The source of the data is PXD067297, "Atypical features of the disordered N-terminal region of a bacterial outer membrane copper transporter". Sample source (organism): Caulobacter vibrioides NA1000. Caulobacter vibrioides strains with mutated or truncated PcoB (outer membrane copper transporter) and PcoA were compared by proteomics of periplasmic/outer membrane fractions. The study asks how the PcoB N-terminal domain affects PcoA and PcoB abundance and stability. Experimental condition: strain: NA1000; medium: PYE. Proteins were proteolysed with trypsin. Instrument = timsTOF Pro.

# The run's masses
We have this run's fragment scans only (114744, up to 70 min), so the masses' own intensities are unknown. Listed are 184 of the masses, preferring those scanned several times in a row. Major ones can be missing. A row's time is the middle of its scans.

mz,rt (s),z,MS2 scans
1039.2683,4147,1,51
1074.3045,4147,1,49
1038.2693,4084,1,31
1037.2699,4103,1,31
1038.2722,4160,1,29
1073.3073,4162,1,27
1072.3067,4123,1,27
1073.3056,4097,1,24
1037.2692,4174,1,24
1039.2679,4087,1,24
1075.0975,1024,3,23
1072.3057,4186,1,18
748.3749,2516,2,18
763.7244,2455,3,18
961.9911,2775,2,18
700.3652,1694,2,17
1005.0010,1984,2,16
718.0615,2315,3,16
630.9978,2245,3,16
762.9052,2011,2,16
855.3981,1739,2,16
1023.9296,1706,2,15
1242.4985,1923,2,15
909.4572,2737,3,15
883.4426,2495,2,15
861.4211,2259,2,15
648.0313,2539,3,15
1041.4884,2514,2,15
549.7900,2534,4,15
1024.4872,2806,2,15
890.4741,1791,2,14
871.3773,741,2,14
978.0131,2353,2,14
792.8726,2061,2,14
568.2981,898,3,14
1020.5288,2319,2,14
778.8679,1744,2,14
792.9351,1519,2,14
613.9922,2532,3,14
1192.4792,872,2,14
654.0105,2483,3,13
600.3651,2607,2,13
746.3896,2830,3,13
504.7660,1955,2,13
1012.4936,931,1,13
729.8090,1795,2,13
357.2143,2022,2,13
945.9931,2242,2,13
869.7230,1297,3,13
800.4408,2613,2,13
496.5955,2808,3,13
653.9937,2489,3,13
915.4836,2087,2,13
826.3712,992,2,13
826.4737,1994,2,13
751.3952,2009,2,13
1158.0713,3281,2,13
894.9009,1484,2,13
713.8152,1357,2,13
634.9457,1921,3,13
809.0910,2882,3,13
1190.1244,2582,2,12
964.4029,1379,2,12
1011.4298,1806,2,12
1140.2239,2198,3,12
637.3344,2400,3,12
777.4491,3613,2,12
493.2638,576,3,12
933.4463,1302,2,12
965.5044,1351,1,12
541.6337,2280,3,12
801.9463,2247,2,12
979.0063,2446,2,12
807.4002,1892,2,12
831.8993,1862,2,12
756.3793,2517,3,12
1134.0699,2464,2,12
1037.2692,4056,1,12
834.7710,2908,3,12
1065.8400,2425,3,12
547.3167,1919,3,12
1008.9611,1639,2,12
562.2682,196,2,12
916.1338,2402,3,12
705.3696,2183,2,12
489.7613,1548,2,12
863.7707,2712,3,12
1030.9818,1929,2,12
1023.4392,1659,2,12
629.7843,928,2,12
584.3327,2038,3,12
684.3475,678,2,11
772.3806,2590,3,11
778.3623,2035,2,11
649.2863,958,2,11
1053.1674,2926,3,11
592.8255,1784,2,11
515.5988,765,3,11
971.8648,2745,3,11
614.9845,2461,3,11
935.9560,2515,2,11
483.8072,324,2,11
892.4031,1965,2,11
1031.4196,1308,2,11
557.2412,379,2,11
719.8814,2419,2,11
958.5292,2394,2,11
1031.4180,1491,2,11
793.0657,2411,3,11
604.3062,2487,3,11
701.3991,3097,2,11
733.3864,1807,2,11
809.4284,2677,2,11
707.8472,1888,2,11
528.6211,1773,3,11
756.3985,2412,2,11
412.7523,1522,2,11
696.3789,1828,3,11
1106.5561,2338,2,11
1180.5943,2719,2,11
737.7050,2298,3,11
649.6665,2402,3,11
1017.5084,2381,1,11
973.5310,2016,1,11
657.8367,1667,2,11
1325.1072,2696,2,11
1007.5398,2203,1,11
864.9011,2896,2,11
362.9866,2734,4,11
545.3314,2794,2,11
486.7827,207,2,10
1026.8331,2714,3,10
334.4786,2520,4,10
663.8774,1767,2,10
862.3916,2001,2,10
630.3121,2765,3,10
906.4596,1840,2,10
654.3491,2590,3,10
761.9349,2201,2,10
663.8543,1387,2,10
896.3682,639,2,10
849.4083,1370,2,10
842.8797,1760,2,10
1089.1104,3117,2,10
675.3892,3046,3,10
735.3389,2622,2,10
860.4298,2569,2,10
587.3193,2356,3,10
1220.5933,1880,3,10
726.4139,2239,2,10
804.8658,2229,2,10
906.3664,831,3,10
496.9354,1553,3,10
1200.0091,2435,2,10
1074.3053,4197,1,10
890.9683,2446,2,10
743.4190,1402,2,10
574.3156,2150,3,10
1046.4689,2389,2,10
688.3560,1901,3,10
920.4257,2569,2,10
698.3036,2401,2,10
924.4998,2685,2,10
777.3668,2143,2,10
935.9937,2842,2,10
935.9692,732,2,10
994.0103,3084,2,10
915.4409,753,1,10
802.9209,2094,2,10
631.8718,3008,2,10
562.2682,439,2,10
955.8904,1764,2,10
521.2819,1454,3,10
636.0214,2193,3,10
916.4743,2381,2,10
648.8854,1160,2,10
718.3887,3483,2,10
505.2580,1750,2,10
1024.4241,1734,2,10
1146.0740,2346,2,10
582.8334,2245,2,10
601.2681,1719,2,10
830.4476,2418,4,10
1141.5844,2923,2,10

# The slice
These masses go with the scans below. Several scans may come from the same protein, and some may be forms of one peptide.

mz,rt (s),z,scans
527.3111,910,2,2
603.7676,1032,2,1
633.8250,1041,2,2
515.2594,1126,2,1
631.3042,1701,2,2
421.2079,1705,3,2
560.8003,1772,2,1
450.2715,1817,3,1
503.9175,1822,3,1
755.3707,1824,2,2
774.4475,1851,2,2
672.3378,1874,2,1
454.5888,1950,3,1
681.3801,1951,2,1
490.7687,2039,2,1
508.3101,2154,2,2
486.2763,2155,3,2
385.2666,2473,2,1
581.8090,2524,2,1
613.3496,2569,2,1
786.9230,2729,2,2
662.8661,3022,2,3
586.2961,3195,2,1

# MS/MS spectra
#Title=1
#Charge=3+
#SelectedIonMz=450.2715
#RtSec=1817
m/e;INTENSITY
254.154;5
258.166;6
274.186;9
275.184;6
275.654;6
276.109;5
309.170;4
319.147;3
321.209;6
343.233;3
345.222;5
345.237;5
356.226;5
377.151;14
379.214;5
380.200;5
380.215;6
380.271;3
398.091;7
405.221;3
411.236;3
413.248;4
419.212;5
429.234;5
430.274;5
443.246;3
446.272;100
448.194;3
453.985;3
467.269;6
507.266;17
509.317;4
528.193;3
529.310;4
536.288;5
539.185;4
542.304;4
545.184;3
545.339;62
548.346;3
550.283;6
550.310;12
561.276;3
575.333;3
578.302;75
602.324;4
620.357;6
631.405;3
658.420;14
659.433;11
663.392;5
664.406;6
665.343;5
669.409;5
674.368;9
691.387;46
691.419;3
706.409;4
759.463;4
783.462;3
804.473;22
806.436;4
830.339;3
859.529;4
Suggested sequence: IQHAGALLVTAVR
Probability correct: 99%
Other contenders: none close
From: histidine kinase (phoR, A0A0H3C6G0)
Labelled peaks: 274.186 = y(2), 345.222 = y(3), 446.272 = y(4), 545.339 = y(5), 658.420 = y(6), 379.214 = b(3), 507.266 = b(5), 578.302 = b(6), 691.387 = b(7), 804.473 = b(8), 561.276 = b(6)-NH3, 674.368 = b(7)-NH3, 529.310 = b(11)-H2O 2+, 550.310 = a(6), 663.392 = a(7)

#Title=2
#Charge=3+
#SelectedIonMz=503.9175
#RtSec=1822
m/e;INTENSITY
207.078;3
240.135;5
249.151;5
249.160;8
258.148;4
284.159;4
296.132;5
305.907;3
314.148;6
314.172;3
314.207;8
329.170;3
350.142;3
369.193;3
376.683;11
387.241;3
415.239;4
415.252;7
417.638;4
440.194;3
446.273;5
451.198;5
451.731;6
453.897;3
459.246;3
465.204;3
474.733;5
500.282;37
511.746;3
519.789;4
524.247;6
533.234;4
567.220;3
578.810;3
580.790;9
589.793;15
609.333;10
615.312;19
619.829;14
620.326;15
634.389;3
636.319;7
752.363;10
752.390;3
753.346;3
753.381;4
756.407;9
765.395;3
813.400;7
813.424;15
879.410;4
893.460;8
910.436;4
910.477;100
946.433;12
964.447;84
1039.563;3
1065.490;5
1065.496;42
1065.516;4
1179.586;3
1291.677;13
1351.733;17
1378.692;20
Suggested sequence: MSLLTPDHDPVER
Probability correct: 99%
Other contenders: none close
From: histidine kinase (phoR, A0A0H3C6G0)
Labelled peaks: 500.282 = y(4), 615.312 = y(5), 752.363 = y(6), 376.683 = y(6) 2+, 964.447 = y(8), 1065.496 = y(9), 589.793 = y(10) 2+, 1291.677 = y(11), 1378.692 = y(12), 946.433 = y(8)-H2O, 524.247 = y(9)-H2O 2+, 580.790 = y(10)-H2O 2+, 314.148 = b(3)-H2O, 314.207 = int. SLL, 415.252 = int. SLLT

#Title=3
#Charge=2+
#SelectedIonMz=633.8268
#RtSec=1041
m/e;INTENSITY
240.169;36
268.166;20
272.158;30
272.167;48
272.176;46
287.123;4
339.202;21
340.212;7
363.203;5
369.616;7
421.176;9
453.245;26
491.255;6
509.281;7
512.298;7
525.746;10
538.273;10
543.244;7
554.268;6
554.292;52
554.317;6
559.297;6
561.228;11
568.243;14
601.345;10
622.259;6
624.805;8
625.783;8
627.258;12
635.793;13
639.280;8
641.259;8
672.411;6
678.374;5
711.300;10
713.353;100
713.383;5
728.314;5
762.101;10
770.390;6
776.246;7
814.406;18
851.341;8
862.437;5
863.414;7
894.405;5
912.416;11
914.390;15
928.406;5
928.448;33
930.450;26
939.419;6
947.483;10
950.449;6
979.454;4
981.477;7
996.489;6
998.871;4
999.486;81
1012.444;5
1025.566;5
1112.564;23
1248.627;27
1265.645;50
Suggested sequence: [+57.0215]-PLANTPQTDPR
Probability correct: 85%
Other contenders: none close
From: histidine kinase (phoR, A0A0H3C6G0)
Labelled peaks: 272.176 = y(2), 713.353 = y(6), 814.406 = y(7), 928.448 = y(8), 999.486 = y(9), 1112.564 = y(10), 268.166 = b(2), 339.202 = b(3), 453.245 = b(4), 554.292 = b(5), 981.477 = y(9)-H2O, 862.437 = b(8)-H2O, 240.169 = a(2)

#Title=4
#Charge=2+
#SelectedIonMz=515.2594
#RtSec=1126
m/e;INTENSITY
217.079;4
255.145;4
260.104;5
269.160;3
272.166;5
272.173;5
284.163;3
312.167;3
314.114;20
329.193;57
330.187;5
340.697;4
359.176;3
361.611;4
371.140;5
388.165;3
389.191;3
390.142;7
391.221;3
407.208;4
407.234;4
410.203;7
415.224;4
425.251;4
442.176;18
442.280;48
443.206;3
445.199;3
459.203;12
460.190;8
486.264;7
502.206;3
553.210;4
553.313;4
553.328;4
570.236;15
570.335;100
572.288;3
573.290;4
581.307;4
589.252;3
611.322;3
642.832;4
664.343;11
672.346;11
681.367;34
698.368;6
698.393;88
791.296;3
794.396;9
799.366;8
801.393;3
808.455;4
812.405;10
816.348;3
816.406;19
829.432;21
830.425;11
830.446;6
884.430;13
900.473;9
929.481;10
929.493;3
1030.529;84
Suggested sequence: EAMQQLGPR
Probability correct: 99%
Other contenders: none close
From: Protein tyrosine phosphatase CtpA (ctpA, A0A0H3C5L5)
Labelled peaks: 272.173 = y(2), 329.193 = y(3), 442.280 = y(4), 570.335 = y(5), 698.393 = y(6), 829.432 = y(7), 415.224 = y(7) 2+, 900.473 = y(8), 460.190 = b(4), 255.145 = y(2)-NH3, 312.167 = y(3)-NH3, 425.251 = y(4)-NH3, 553.313 = y(5)-NH3, 681.367 = y(6)-NH3, 812.405 = y(7)-NH3, 314.114 = b(3)-H2O, 442.176 = b(4)-H2O, 570.236 = b(5)-H2O, 388.165 = int. MQQ, 459.203 = int. AMQQ

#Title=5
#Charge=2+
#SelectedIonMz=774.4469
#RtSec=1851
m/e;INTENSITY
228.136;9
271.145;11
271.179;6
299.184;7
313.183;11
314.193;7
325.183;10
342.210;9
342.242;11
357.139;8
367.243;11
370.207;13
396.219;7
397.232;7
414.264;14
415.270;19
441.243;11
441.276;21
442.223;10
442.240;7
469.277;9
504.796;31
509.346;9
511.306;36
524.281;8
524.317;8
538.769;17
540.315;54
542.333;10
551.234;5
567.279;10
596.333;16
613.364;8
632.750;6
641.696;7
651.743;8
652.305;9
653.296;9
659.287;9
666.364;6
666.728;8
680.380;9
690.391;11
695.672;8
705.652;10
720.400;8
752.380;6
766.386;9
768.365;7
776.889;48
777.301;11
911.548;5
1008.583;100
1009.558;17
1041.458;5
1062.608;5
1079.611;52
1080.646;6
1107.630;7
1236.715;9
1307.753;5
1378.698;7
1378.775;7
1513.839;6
Suggested sequence: AVAAGVAPNALAQPVAK
Probability correct: 99%
Other contenders: none close
From: histidine kinase (phoR, A0A0H3C6G0)
Labelled peaks: 414.264 = y(4), 542.333 = y(5), 613.364 = y(6), 911.548 = y(9), 1008.583 = y(10), 504.796 = y(10) 2+, 1079.611 = y(11), 313.183 = b(4), 370.207 = b(5), 469.277 = b(6), 540.315 = b(7), 596.333 = y(6)-NH3, 1062.608 = y(11)-NH3, 228.136 = int. AGV

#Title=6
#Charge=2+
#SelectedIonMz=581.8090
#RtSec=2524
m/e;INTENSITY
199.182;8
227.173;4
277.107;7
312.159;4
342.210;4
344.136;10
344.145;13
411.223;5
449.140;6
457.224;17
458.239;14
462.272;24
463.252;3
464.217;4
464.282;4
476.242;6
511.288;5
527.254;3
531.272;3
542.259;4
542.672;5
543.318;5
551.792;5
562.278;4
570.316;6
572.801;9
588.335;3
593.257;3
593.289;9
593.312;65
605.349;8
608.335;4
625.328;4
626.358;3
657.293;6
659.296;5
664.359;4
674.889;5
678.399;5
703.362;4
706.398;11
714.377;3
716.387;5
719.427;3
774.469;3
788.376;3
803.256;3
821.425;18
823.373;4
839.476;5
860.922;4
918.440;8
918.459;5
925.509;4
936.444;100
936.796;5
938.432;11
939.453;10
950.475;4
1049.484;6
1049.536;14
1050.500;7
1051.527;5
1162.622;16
Suggested sequence: LIDDLMSLSR
Probability correct: 99%
Other contenders: none close
From: histidine kinase (phoR, A0A0H3C6G0)
Labelled peaks: 462.272 = y(4), 593.312 = y(5), 706.398 = y(6), 821.425 = y(7), 936.444 = y(8), 1049.536 = y(9), 227.173 = b(2), 457.224 = b(4), 570.316 = b(5), 788.376 = b(7), 918.440 = y(8)-H2O, 199.182 = a(2), 572.801 = precursor-H2O 2+, 1162.622 = precursor, 344.145 = int. IDD

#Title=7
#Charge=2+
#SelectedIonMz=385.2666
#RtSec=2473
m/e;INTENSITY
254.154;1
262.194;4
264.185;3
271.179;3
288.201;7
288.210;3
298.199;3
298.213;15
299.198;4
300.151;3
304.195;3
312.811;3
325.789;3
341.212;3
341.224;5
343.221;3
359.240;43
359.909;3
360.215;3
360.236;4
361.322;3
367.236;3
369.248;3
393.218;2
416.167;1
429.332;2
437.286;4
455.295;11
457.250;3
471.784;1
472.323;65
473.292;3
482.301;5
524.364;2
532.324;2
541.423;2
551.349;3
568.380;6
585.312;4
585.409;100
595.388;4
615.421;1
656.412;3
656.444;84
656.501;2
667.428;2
Suggested sequence: LALLALR
Probability correct: 99%
Other contenders: none close
From: histidine kinase (phoR, A0A0H3C6G0)
Labelled peaks: 288.201 = y(2), 359.240 = y(3), 472.323 = y(4), 585.409 = y(5), 656.444 = y(6), 298.213 = b(3), 271.179 = y(2)-NH3, 455.295 = y(4)-NH3, 568.380 = y(5)-NH3, 369.248 = int. ALLA

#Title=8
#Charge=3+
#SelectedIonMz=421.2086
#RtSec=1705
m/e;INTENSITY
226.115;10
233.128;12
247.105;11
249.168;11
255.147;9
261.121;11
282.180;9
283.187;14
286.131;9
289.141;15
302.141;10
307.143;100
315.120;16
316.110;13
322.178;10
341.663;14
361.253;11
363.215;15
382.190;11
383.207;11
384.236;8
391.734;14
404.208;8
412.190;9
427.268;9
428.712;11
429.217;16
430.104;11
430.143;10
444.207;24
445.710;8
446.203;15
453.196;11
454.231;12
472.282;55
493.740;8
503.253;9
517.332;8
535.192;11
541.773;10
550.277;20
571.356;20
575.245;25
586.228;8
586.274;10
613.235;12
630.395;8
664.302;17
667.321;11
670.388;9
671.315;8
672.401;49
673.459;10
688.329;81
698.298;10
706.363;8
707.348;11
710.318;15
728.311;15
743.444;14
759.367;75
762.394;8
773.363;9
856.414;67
Suggested sequence: IEYPALMHC[+57.0215]K
Probability correct: 99%
Other contenders: none close
From: Protein tyrosine phosphatase CtpA (ctpA, A0A0H3C5L5)
Labelled peaks: 307.143 = y(2), 444.207 = y(3), 575.245 = y(4), 688.329 = y(5), 759.367 = y(6), 856.414 = y(7), 428.712 = y(7) 2+, 503.253 = b(4), 282.180 = int. PAL, 382.190 = int. LMH, 710.318 = int. PALMHC[+57.0215]

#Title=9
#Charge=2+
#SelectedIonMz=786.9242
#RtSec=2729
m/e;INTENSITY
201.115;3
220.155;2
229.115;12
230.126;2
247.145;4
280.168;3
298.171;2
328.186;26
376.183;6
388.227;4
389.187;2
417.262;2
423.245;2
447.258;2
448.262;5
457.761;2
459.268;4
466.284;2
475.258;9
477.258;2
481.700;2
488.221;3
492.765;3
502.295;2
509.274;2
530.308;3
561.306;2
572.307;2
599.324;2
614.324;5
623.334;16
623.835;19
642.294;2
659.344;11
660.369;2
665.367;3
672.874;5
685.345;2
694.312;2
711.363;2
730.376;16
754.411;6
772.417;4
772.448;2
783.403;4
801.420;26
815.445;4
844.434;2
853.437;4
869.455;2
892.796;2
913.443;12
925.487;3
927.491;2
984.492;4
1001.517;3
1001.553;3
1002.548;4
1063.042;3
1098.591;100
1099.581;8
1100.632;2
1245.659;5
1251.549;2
Suggested sequence: VEVFPSLAAEAAAAAR
Probability correct: 99%
Other contenders: none close
From: histidine kinase (phoR, A0A0H3C6G0)
Labelled peaks: 388.227 = y(4), 459.268 = y(5), 530.308 = y(6), 730.376 = y(8), 801.420 = y(9), 457.761 = y(10) 2+, 1001.553 = y(11), 1098.591 = y(12), 1245.659 = y(13), 623.334 = y(13) 2+, 672.874 = y(14) 2+, 229.115 = b(2), 328.186 = b(3), 475.258 = b(4), 572.307 = b(5), 659.344 = b(6), 772.417 = b(7), 783.403 = y(9)-H2O, 984.492 = y(11)-NH3, 492.765 = y(11)-NH3 2+, 614.324 = y(13)-H2O 2+, 754.411 = b(7)-H2O, 447.258 = a(4), 247.145 = int. VF, 623.835 = y(13) 2+ 13C, 1002.548 = y(11) 13C

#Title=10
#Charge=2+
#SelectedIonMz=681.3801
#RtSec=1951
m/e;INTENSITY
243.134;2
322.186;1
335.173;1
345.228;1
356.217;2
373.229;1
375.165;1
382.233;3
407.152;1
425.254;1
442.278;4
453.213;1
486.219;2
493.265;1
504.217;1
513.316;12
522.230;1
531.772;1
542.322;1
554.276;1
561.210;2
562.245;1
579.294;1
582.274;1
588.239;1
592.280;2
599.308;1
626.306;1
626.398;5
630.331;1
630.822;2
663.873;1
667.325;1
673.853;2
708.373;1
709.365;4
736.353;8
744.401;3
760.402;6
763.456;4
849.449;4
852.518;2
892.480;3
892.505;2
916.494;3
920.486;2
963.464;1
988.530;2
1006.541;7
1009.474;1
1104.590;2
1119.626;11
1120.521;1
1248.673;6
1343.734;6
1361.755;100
Suggested sequence: IELNEHIAPLGR
Probability correct: 99%
Other contenders: none close
From: histidine kinase (phoR, A0A0H3C6G0)
Labelled peaks: 345.228 = y(3), 442.278 = y(4), 513.316 = y(5), 626.398 = y(6), 763.456 = y(7), 382.233 = y(7) 2+, 892.505 = y(8), 1006.541 = y(9), 1119.626 = y(10), 1248.673 = y(11), 243.134 = b(2), 356.217 = b(3), 599.308 = b(5), 736.353 = b(6), 849.449 = b(7), 920.486 = b(8), 425.254 = y(4)-NH3, 988.530 = y(9)-H2O, 582.274 = b(5)-NH3, 708.373 = a(6), 1361.755 = precursor, 322.186 = int. HIA, 486.219 = int. ELNE

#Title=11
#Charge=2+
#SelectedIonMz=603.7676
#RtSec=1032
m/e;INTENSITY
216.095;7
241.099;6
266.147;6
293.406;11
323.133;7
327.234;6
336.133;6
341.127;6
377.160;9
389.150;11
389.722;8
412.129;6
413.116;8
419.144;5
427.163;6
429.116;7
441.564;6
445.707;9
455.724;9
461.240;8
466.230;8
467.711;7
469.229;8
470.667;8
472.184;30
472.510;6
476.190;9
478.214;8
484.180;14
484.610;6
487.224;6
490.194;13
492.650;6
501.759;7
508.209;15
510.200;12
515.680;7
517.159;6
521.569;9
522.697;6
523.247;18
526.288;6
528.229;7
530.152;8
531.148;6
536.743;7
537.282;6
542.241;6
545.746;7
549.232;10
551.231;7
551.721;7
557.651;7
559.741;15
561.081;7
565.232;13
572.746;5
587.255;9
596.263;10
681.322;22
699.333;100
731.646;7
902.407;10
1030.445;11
Suggested sequence: MSSTTPPAEAGSA
Probability correct: 90%
Other contenders: none close
From: histidine kinase (phoR, A0A0H3C6G0)
Labelled peaks: 699.333 = y(8), 508.209 = b(5), 902.407 = b(9), 1030.445 = b(11), 216.095 = y(3)-H2O, 487.224 = y(6)-H2O, 681.322 = y(8)-H2O, 389.150 = b(4)-H2O, 490.194 = b(5)-H2O, 587.255 = b(6)-H2O, 466.230 = int. PPAEA

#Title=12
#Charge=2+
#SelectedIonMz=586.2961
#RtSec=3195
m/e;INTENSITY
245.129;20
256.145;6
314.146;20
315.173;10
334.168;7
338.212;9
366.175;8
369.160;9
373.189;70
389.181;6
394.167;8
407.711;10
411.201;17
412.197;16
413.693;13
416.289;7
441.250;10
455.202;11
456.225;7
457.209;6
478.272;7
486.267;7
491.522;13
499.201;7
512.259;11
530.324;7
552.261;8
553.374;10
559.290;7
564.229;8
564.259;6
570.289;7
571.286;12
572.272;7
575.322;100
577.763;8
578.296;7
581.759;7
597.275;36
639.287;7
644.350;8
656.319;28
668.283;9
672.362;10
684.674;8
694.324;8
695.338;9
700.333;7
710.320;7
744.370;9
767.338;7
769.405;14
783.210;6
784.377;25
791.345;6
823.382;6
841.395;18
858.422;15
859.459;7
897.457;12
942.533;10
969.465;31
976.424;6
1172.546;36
Suggested sequence: ANQPWPFQLA
Probability correct: 99%
Other contenders: none close
From: Protein tyrosine phosphatase CtpA (ctpA, A0A0H3C5L5)
Labelled peaks: 478.272 = y(4), 575.322 = y(5), 314.146 = b(3), 411.201 = b(4), 597.275 = b(5), 694.324 = b(6), 841.395 = b(7), 969.465 = b(8), 744.370 = y(6)-NH3, 394.167 = b(4)-NH3, 823.382 = b(7)-H2O, 373.189 = int. PFQ, 412.197 = int. QPW, 656.319 = int. PWPFQ, 769.405 = int. PWPFQL

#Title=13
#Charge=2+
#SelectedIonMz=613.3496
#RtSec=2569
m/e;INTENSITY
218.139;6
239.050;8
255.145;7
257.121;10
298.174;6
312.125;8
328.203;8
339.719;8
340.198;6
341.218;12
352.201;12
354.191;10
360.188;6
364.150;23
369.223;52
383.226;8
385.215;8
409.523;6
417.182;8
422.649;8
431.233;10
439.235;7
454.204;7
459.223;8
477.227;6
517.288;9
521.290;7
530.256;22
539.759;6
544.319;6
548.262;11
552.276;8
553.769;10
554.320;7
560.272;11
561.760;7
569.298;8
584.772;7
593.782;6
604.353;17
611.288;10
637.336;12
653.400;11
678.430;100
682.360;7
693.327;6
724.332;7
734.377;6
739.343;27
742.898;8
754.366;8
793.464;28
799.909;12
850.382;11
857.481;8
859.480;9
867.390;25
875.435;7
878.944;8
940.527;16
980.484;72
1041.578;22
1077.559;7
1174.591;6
Suggested sequence: ALTFDPVLPPR
Probability correct: 99%
Other contenders: none close
From: histidine kinase (phoR, A0A0H3C6G0)
Labelled peaks: 369.223 = y(3), 678.430 = y(6), 339.719 = y(6) 2+, 793.464 = y(7), 940.527 = y(8), 1041.578 = y(9), 521.290 = y(9) 2+, 548.262 = b(5), 857.481 = b(8), 255.145 = y(2)-NH3, 352.201 = y(3)-NH3, 530.256 = b(5)-H2O, 604.353 = precursor-H2O 2+, 364.150 = int. TFD, 459.223 = int. FDPV

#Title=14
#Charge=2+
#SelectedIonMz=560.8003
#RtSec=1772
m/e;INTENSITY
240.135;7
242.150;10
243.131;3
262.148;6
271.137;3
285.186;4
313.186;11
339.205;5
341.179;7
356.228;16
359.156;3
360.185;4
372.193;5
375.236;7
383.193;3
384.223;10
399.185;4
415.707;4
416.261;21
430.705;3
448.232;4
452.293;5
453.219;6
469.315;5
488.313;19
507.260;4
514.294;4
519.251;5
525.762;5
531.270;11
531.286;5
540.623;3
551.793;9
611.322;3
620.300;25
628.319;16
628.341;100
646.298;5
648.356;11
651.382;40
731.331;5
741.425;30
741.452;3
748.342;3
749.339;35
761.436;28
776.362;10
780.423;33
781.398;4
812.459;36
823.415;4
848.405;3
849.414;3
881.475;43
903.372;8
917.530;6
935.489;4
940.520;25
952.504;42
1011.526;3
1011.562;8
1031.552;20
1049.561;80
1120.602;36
Suggested sequence: APATEYILSR
Probability correct: 99%
Other contenders: none close
From: Aspartate/glutamate leucyltransferase (bpt, B8GVD8)
Labelled peaks: 262.148 = y(2), 375.236 = y(3), 488.313 = y(4), 651.382 = y(5), 780.423 = y(6), 881.475 = y(7), 952.504 = y(8), 1049.561 = y(9), 240.135 = b(3), 341.179 = b(4), 935.489 = y(8)-NH3, 1031.552 = y(9)-H2O, 313.186 = a(4), 551.793 = precursor-H2O 2+, 1120.602 = precursor, 399.185 = int. PATE

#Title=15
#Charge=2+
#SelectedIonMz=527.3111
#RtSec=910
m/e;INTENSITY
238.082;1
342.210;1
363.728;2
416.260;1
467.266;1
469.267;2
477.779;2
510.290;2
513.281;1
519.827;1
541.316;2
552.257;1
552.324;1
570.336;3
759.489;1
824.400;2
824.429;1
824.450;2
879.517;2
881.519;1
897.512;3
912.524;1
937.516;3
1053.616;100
Suggested sequence: VIDRGPGLAR
Probability correct: 90%
Other contenders: none close
From: histidine kinase (phoR, A0A0H3C6G0)
Labelled peaks: 416.260 = y(4), 570.336 = y(6), 363.728 = y(7) 2+, 477.779 = y(9) 2+, 541.316 = b(5), 879.517 = b(9), 342.210 = y(3)-NH3, 824.429 = y(8)-NH3, 937.516 = y(9)-NH3, 469.267 = y(9)-NH3 2+, 467.266 = b(4)-NH3

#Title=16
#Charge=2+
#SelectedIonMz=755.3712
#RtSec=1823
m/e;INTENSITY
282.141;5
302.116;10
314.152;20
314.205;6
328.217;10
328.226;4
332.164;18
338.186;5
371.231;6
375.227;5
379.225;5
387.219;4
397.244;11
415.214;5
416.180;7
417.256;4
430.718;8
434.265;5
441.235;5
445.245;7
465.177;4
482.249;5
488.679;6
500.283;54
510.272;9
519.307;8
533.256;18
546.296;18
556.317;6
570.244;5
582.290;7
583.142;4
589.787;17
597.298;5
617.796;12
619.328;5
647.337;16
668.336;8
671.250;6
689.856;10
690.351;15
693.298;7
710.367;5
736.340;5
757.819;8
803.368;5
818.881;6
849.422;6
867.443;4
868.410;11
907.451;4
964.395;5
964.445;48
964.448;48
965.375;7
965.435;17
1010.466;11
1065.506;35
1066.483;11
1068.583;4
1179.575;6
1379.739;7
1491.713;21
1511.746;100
Same neutral mass as scan 2, at another charge and at about the same time. Recurring here: that scan's y(4), y(8), y(9) and y(10) 2+.
Suggested sequence: MSLLTPDHDPVER
Probability correct: 90%
Other contenders: none close
From: histidine kinase (phoR, A0A0H3C6G0)
Labelled peaks: 500.283 = y(4), 964.448 = y(8), 1065.506 = y(9), 533.256 = y(9) 2+, 589.787 = y(10) 2+, 689.856 = y(12) 2+, 332.164 = b(3), 445.245 = b(4), 546.296 = b(5), 1010.466 = b(9), 597.298 = y(5)-H2O, 314.152 = b(3)-H2O, 417.256 = a(4), 314.205 = int. SLL, 328.226 = int. LLT, 465.177 = int. PDHD

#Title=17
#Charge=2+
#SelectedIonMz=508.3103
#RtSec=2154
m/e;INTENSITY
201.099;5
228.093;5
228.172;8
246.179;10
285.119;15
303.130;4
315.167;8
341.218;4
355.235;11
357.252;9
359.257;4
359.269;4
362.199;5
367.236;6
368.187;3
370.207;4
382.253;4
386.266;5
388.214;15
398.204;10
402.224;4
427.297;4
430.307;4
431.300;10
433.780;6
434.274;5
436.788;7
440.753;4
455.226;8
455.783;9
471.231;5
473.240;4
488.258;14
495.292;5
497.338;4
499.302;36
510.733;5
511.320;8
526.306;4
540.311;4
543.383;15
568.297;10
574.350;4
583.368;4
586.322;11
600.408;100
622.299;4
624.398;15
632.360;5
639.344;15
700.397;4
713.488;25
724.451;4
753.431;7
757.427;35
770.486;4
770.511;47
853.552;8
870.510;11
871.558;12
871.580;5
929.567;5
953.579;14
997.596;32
Suggested sequence: SGTGLGLAIVK
Probability correct: 99%
Other contenders: none close
From: histidine kinase (phoR, A0A0H3C6G0)
Labelled peaks: 246.179 = y(2), 359.269 = y(3), 430.307 = y(4), 543.383 = y(5), 600.408 = y(6), 713.488 = y(7), 357.252 = y(7) 2+, 770.511 = y(8), 871.558 = y(9), 303.130 = b(4), 473.240 = b(6), 586.322 = b(7), 228.172 = y(2)-H2O, 853.552 = y(9)-H2O, 455.783 = y(10)-H2O 2+, 285.119 = b(4)-H2O, 398.204 = b(5)-H2O, 455.226 = b(6)-H2O, 639.344 = b(8)-H2O, 499.302 = precursor-H2O 2+, 341.218 = int. GLGL, 355.235 = int. LGLA

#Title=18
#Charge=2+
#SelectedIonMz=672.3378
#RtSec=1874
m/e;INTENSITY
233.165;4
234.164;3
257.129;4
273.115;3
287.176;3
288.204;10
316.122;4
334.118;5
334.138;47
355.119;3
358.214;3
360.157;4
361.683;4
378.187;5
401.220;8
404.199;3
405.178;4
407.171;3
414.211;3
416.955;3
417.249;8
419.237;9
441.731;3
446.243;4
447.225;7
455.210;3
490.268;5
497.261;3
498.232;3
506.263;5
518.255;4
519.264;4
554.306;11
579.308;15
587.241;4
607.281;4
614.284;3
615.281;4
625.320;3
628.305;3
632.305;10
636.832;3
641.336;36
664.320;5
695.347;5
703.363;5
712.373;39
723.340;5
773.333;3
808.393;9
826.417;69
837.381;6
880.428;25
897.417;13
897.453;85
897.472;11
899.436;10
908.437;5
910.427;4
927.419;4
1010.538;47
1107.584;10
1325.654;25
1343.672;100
Suggested sequence: ADFLANASHELR
Probability correct: 99%
Other contenders: none close
From: histidine kinase (phoR, A0A0H3C6G0)
Labelled peaks: 288.204 = y(2), 417.249 = y(3), 554.306 = y(4), 641.336 = y(5), 712.373 = y(6), 826.417 = y(7), 897.453 = y(8), 1010.538 = y(9), 579.308 = y(10) 2+, 334.138 = b(3), 447.225 = b(4), 518.255 = b(5), 632.305 = b(6), 927.419 = b(9), 695.347 = y(6)-NH3, 880.428 = y(8)-NH3, 497.261 = y(9)-NH3 2+, 628.305 = y(11)-NH3 2+, 614.284 = b(6)-H2O, 615.281 = b(6)-NH3, 455.210 = b(9)-H2O 2+, 490.268 = a(5), 899.436 = a(9), 1343.672 = precursor, 446.243 = int. FLAN

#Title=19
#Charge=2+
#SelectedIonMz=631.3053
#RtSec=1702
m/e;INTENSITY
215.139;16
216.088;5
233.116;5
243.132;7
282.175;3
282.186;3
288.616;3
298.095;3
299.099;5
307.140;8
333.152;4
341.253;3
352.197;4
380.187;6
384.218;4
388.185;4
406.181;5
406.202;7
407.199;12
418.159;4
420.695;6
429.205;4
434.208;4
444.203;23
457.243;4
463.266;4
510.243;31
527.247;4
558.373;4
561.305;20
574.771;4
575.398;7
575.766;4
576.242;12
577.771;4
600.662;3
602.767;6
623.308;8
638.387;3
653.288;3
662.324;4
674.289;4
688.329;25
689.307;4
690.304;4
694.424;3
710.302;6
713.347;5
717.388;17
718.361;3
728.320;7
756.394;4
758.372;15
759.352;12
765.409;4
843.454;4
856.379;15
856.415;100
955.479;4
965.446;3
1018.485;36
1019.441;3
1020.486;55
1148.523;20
The same neutral mass as scan 8, at another charge and at about the same time. Recurring here: scan 8's y(2), y(3), y(5), y(6) and y(7).
Suggested sequence: IEYPALMHC[+57.0215]K
Probability correct: 99%
Other contenders: none close
From: Protein tyrosine phosphatase CtpA (ctpA, A0A0H3C5L5)
Labelled peaks: 307.140 = y(2), 444.203 = y(3), 688.329 = y(5), 759.352 = y(6), 380.187 = y(6) 2+, 856.415 = y(7), 510.243 = y(8) 2+, 1148.523 = y(9), 574.771 = y(9) 2+, 243.132 = b(2), 406.202 = b(3), 955.479 = b(8), 388.185 = b(3)-H2O, 215.139 = a(2), 298.095 = int. HC[+57.0215]

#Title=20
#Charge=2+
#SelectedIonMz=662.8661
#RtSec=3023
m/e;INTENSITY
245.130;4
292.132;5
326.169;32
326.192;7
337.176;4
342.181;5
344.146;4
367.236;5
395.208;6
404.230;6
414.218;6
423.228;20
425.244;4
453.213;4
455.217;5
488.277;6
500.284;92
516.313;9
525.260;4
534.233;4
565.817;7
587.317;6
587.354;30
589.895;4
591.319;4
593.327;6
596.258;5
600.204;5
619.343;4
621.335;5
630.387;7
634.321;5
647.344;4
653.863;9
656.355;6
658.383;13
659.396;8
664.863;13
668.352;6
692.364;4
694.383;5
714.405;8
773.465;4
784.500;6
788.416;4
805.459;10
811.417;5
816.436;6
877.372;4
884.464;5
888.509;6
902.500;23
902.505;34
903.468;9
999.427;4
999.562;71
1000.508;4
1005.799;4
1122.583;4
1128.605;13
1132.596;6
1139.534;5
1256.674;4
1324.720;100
Suggested sequence: PVEPPFAAILDR
Probability correct: 99%
Other contenders: none close
From: histidine kinase (phoR, A0A0H3C6G0)
Labelled peaks: 516.313 = y(4), 587.354 = y(5), 658.383 = y(6), 805.459 = y(7), 902.505 = y(8), 999.562 = y(9), 500.284 = y(9) 2+, 1128.605 = y(10), 326.169 = b(3), 423.228 = b(4), 788.416 = y(7)-NH3, 1132.596 = b(11)-H2O, 653.863 = precursor-H2O 2+, 1324.720 = precursor, 245.130 = int. PF, 342.181 = int. PPF

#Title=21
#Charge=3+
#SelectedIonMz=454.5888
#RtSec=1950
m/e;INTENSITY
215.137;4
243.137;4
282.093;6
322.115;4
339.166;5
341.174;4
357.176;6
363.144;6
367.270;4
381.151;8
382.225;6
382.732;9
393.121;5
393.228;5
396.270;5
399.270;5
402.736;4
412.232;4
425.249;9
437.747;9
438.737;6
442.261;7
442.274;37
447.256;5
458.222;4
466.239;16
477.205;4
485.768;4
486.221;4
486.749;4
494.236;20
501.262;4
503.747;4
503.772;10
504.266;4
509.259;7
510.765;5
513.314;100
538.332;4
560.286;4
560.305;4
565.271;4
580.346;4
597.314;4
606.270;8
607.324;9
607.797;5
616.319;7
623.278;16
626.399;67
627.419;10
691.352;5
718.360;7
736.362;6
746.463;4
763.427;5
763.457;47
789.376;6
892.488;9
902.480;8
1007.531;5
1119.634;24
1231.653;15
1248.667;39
Same neutral mass as scan 10, in a different charge state and at about the same time. Shared peaks include that scan's y(4), y(5), y(6), y(7), y(7) 2+, y(8), y(10) and y(11).
Suggested sequence: IELNEHIAPLGR
Probability correct: 99%
Other contenders: none close
From: histidine kinase (phoR, A0A0H3C6G0)
Labelled peaks: 442.274 = y(4), 513.314 = y(5), 626.399 = y(6), 763.457 = y(7), 382.225 = y(7) 2+, 892.488 = y(8), 503.772 = y(9) 2+, 1119.634 = y(10), 1248.667 = y(11), 243.137 = b(2), 736.362 = b(6), 425.249 = y(4)-NH3, 437.747 = y(8)-H2O 2+, 1231.653 = y(11)-NH3, 616.319 = y(11)-NH3 2+, 718.360 = b(6)-H2O, 902.480 = b(8)-H2O, 215.137 = a(2), 339.166 = int. ELN-H2O, 357.176 = int. ELN, 381.151 = int. NEH, 486.221 = int. ELNE, 494.236 = int. LNEH

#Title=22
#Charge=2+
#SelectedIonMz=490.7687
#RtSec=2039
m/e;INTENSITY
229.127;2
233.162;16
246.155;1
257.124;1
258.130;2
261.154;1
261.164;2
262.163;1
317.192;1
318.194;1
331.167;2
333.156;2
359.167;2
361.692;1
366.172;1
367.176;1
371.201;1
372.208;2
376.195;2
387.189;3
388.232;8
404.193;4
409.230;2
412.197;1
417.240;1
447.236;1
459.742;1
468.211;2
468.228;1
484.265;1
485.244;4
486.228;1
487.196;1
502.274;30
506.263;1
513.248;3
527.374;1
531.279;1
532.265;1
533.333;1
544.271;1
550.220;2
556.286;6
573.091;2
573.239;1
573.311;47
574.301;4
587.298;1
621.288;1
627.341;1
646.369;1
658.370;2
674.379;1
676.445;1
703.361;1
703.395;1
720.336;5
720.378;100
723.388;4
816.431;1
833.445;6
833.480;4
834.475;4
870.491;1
Suggested sequence: FLFANAAAR
Probability correct: 99%
Other contenders: none close
From: histidine kinase (phoR, A0A0H3C6G0)
Labelled peaks: 246.155 = y(2), 317.192 = y(3), 388.232 = y(4), 502.274 = y(5), 573.311 = y(6), 720.378 = y(7), 417.240 = y(8) 2+, 261.164 = b(2), 229.127 = y(2)-NH3, 371.201 = y(4)-NH3, 485.244 = y(5)-NH3, 556.286 = y(6)-NH3, 703.361 = y(7)-NH3, 816.431 = y(8)-NH3, 233.162 = a(2), 257.124 = int. ANA, 333.156 = int. FAN, 404.193 = int. FANA

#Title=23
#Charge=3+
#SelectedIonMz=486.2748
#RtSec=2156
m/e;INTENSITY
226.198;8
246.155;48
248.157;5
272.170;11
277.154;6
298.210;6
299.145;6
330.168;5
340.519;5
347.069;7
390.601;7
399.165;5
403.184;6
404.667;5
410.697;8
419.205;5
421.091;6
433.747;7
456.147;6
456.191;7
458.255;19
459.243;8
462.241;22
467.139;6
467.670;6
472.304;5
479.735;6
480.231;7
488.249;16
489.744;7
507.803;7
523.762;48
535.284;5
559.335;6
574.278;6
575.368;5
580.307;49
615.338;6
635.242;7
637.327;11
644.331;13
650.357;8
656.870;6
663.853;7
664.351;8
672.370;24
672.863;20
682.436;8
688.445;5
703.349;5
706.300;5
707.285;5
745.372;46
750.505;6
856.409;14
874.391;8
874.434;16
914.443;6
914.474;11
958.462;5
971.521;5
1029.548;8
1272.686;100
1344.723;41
Suggested sequence: LALLALRDETDAR
Probability correct: 99%
Other contenders: none close
From: histidine kinase (phoR, A0A0H3C6G0)
Labelled peaks: 246.155 = y(2), 706.300 = y(6), 488.249 = y(8) 2+, 523.762 = y(9) 2+, 580.307 = y(10) 2+, 1272.686 = y(11), 672.370 = y(12) 2+, 298.210 = b(3), 958.462 = y(8)-NH3, 479.735 = y(8)-NH3 2+, 663.853 = y(12)-NH3 2+, 664.351 = y(12)-NH3 2+ 13C

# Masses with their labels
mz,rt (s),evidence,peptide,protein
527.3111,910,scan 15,VIDRGPGLAR,phoR
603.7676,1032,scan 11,MSSTTPPAEAGSA,phoR
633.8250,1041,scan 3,[+57.0215]-PLANTPQTDPR,phoR
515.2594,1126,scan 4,EAMQQLGPR,ctpA
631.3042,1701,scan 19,IEYPALMHC[+57.0215]K,ctpA
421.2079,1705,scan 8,IEYPALMHC[+57.0215]K,ctpA
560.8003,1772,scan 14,APATEYILSR,bpt
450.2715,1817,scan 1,IQHAGALLVTAVR,phoR
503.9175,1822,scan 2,MSLLTPDHDPVER,phoR
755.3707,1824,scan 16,MSLLTPDHDPVER,phoR
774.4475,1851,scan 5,AVAAGVAPNALAQPVAK,phoR
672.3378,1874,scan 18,ADFLANASHELR,phoR
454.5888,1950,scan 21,IELNEHIAPLGR,phoR
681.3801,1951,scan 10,IELNEHIAPLGR,phoR
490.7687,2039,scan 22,FLFANAAAR,phoR
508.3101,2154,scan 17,SGTGLGLAIVK,phoR
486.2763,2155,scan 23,LALLALRDETDAR,phoR
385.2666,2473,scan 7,LALLALR,phoR
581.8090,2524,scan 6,LIDDLMSLSR,phoR
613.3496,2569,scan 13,ALTFDPVLPPR,phoR
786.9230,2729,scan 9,VEVFPSLAAEAAAAAR,phoR
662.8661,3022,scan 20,PVEPPFAAILDR,phoR
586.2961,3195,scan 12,ANQPWPFQLA,ctpA

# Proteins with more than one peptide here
- Scans 1, 2, 3, 5, 6, 7, 9, 10, 11, 13, 15, 16, 17, 18, 20, 21, 22 and 23: 16 peptides of histidine kinase (phoR, A0A0H3C6G0). These scans cover residues 2-12, 62-90, 111-119, 124-136, 184-196, 203-214, 255-276, 298-308, 343-358, 365-377, 383-392, 414-424 and 459-471 of its 471 residues.
- Scans 4, 8, 12 and 19: 3 peptides of Protein tyrosine phosphatase CtpA (ctpA, A0A0H3C5L5). These scans cover residues 44-53, 115-124 and 148-156 of its 221 residues.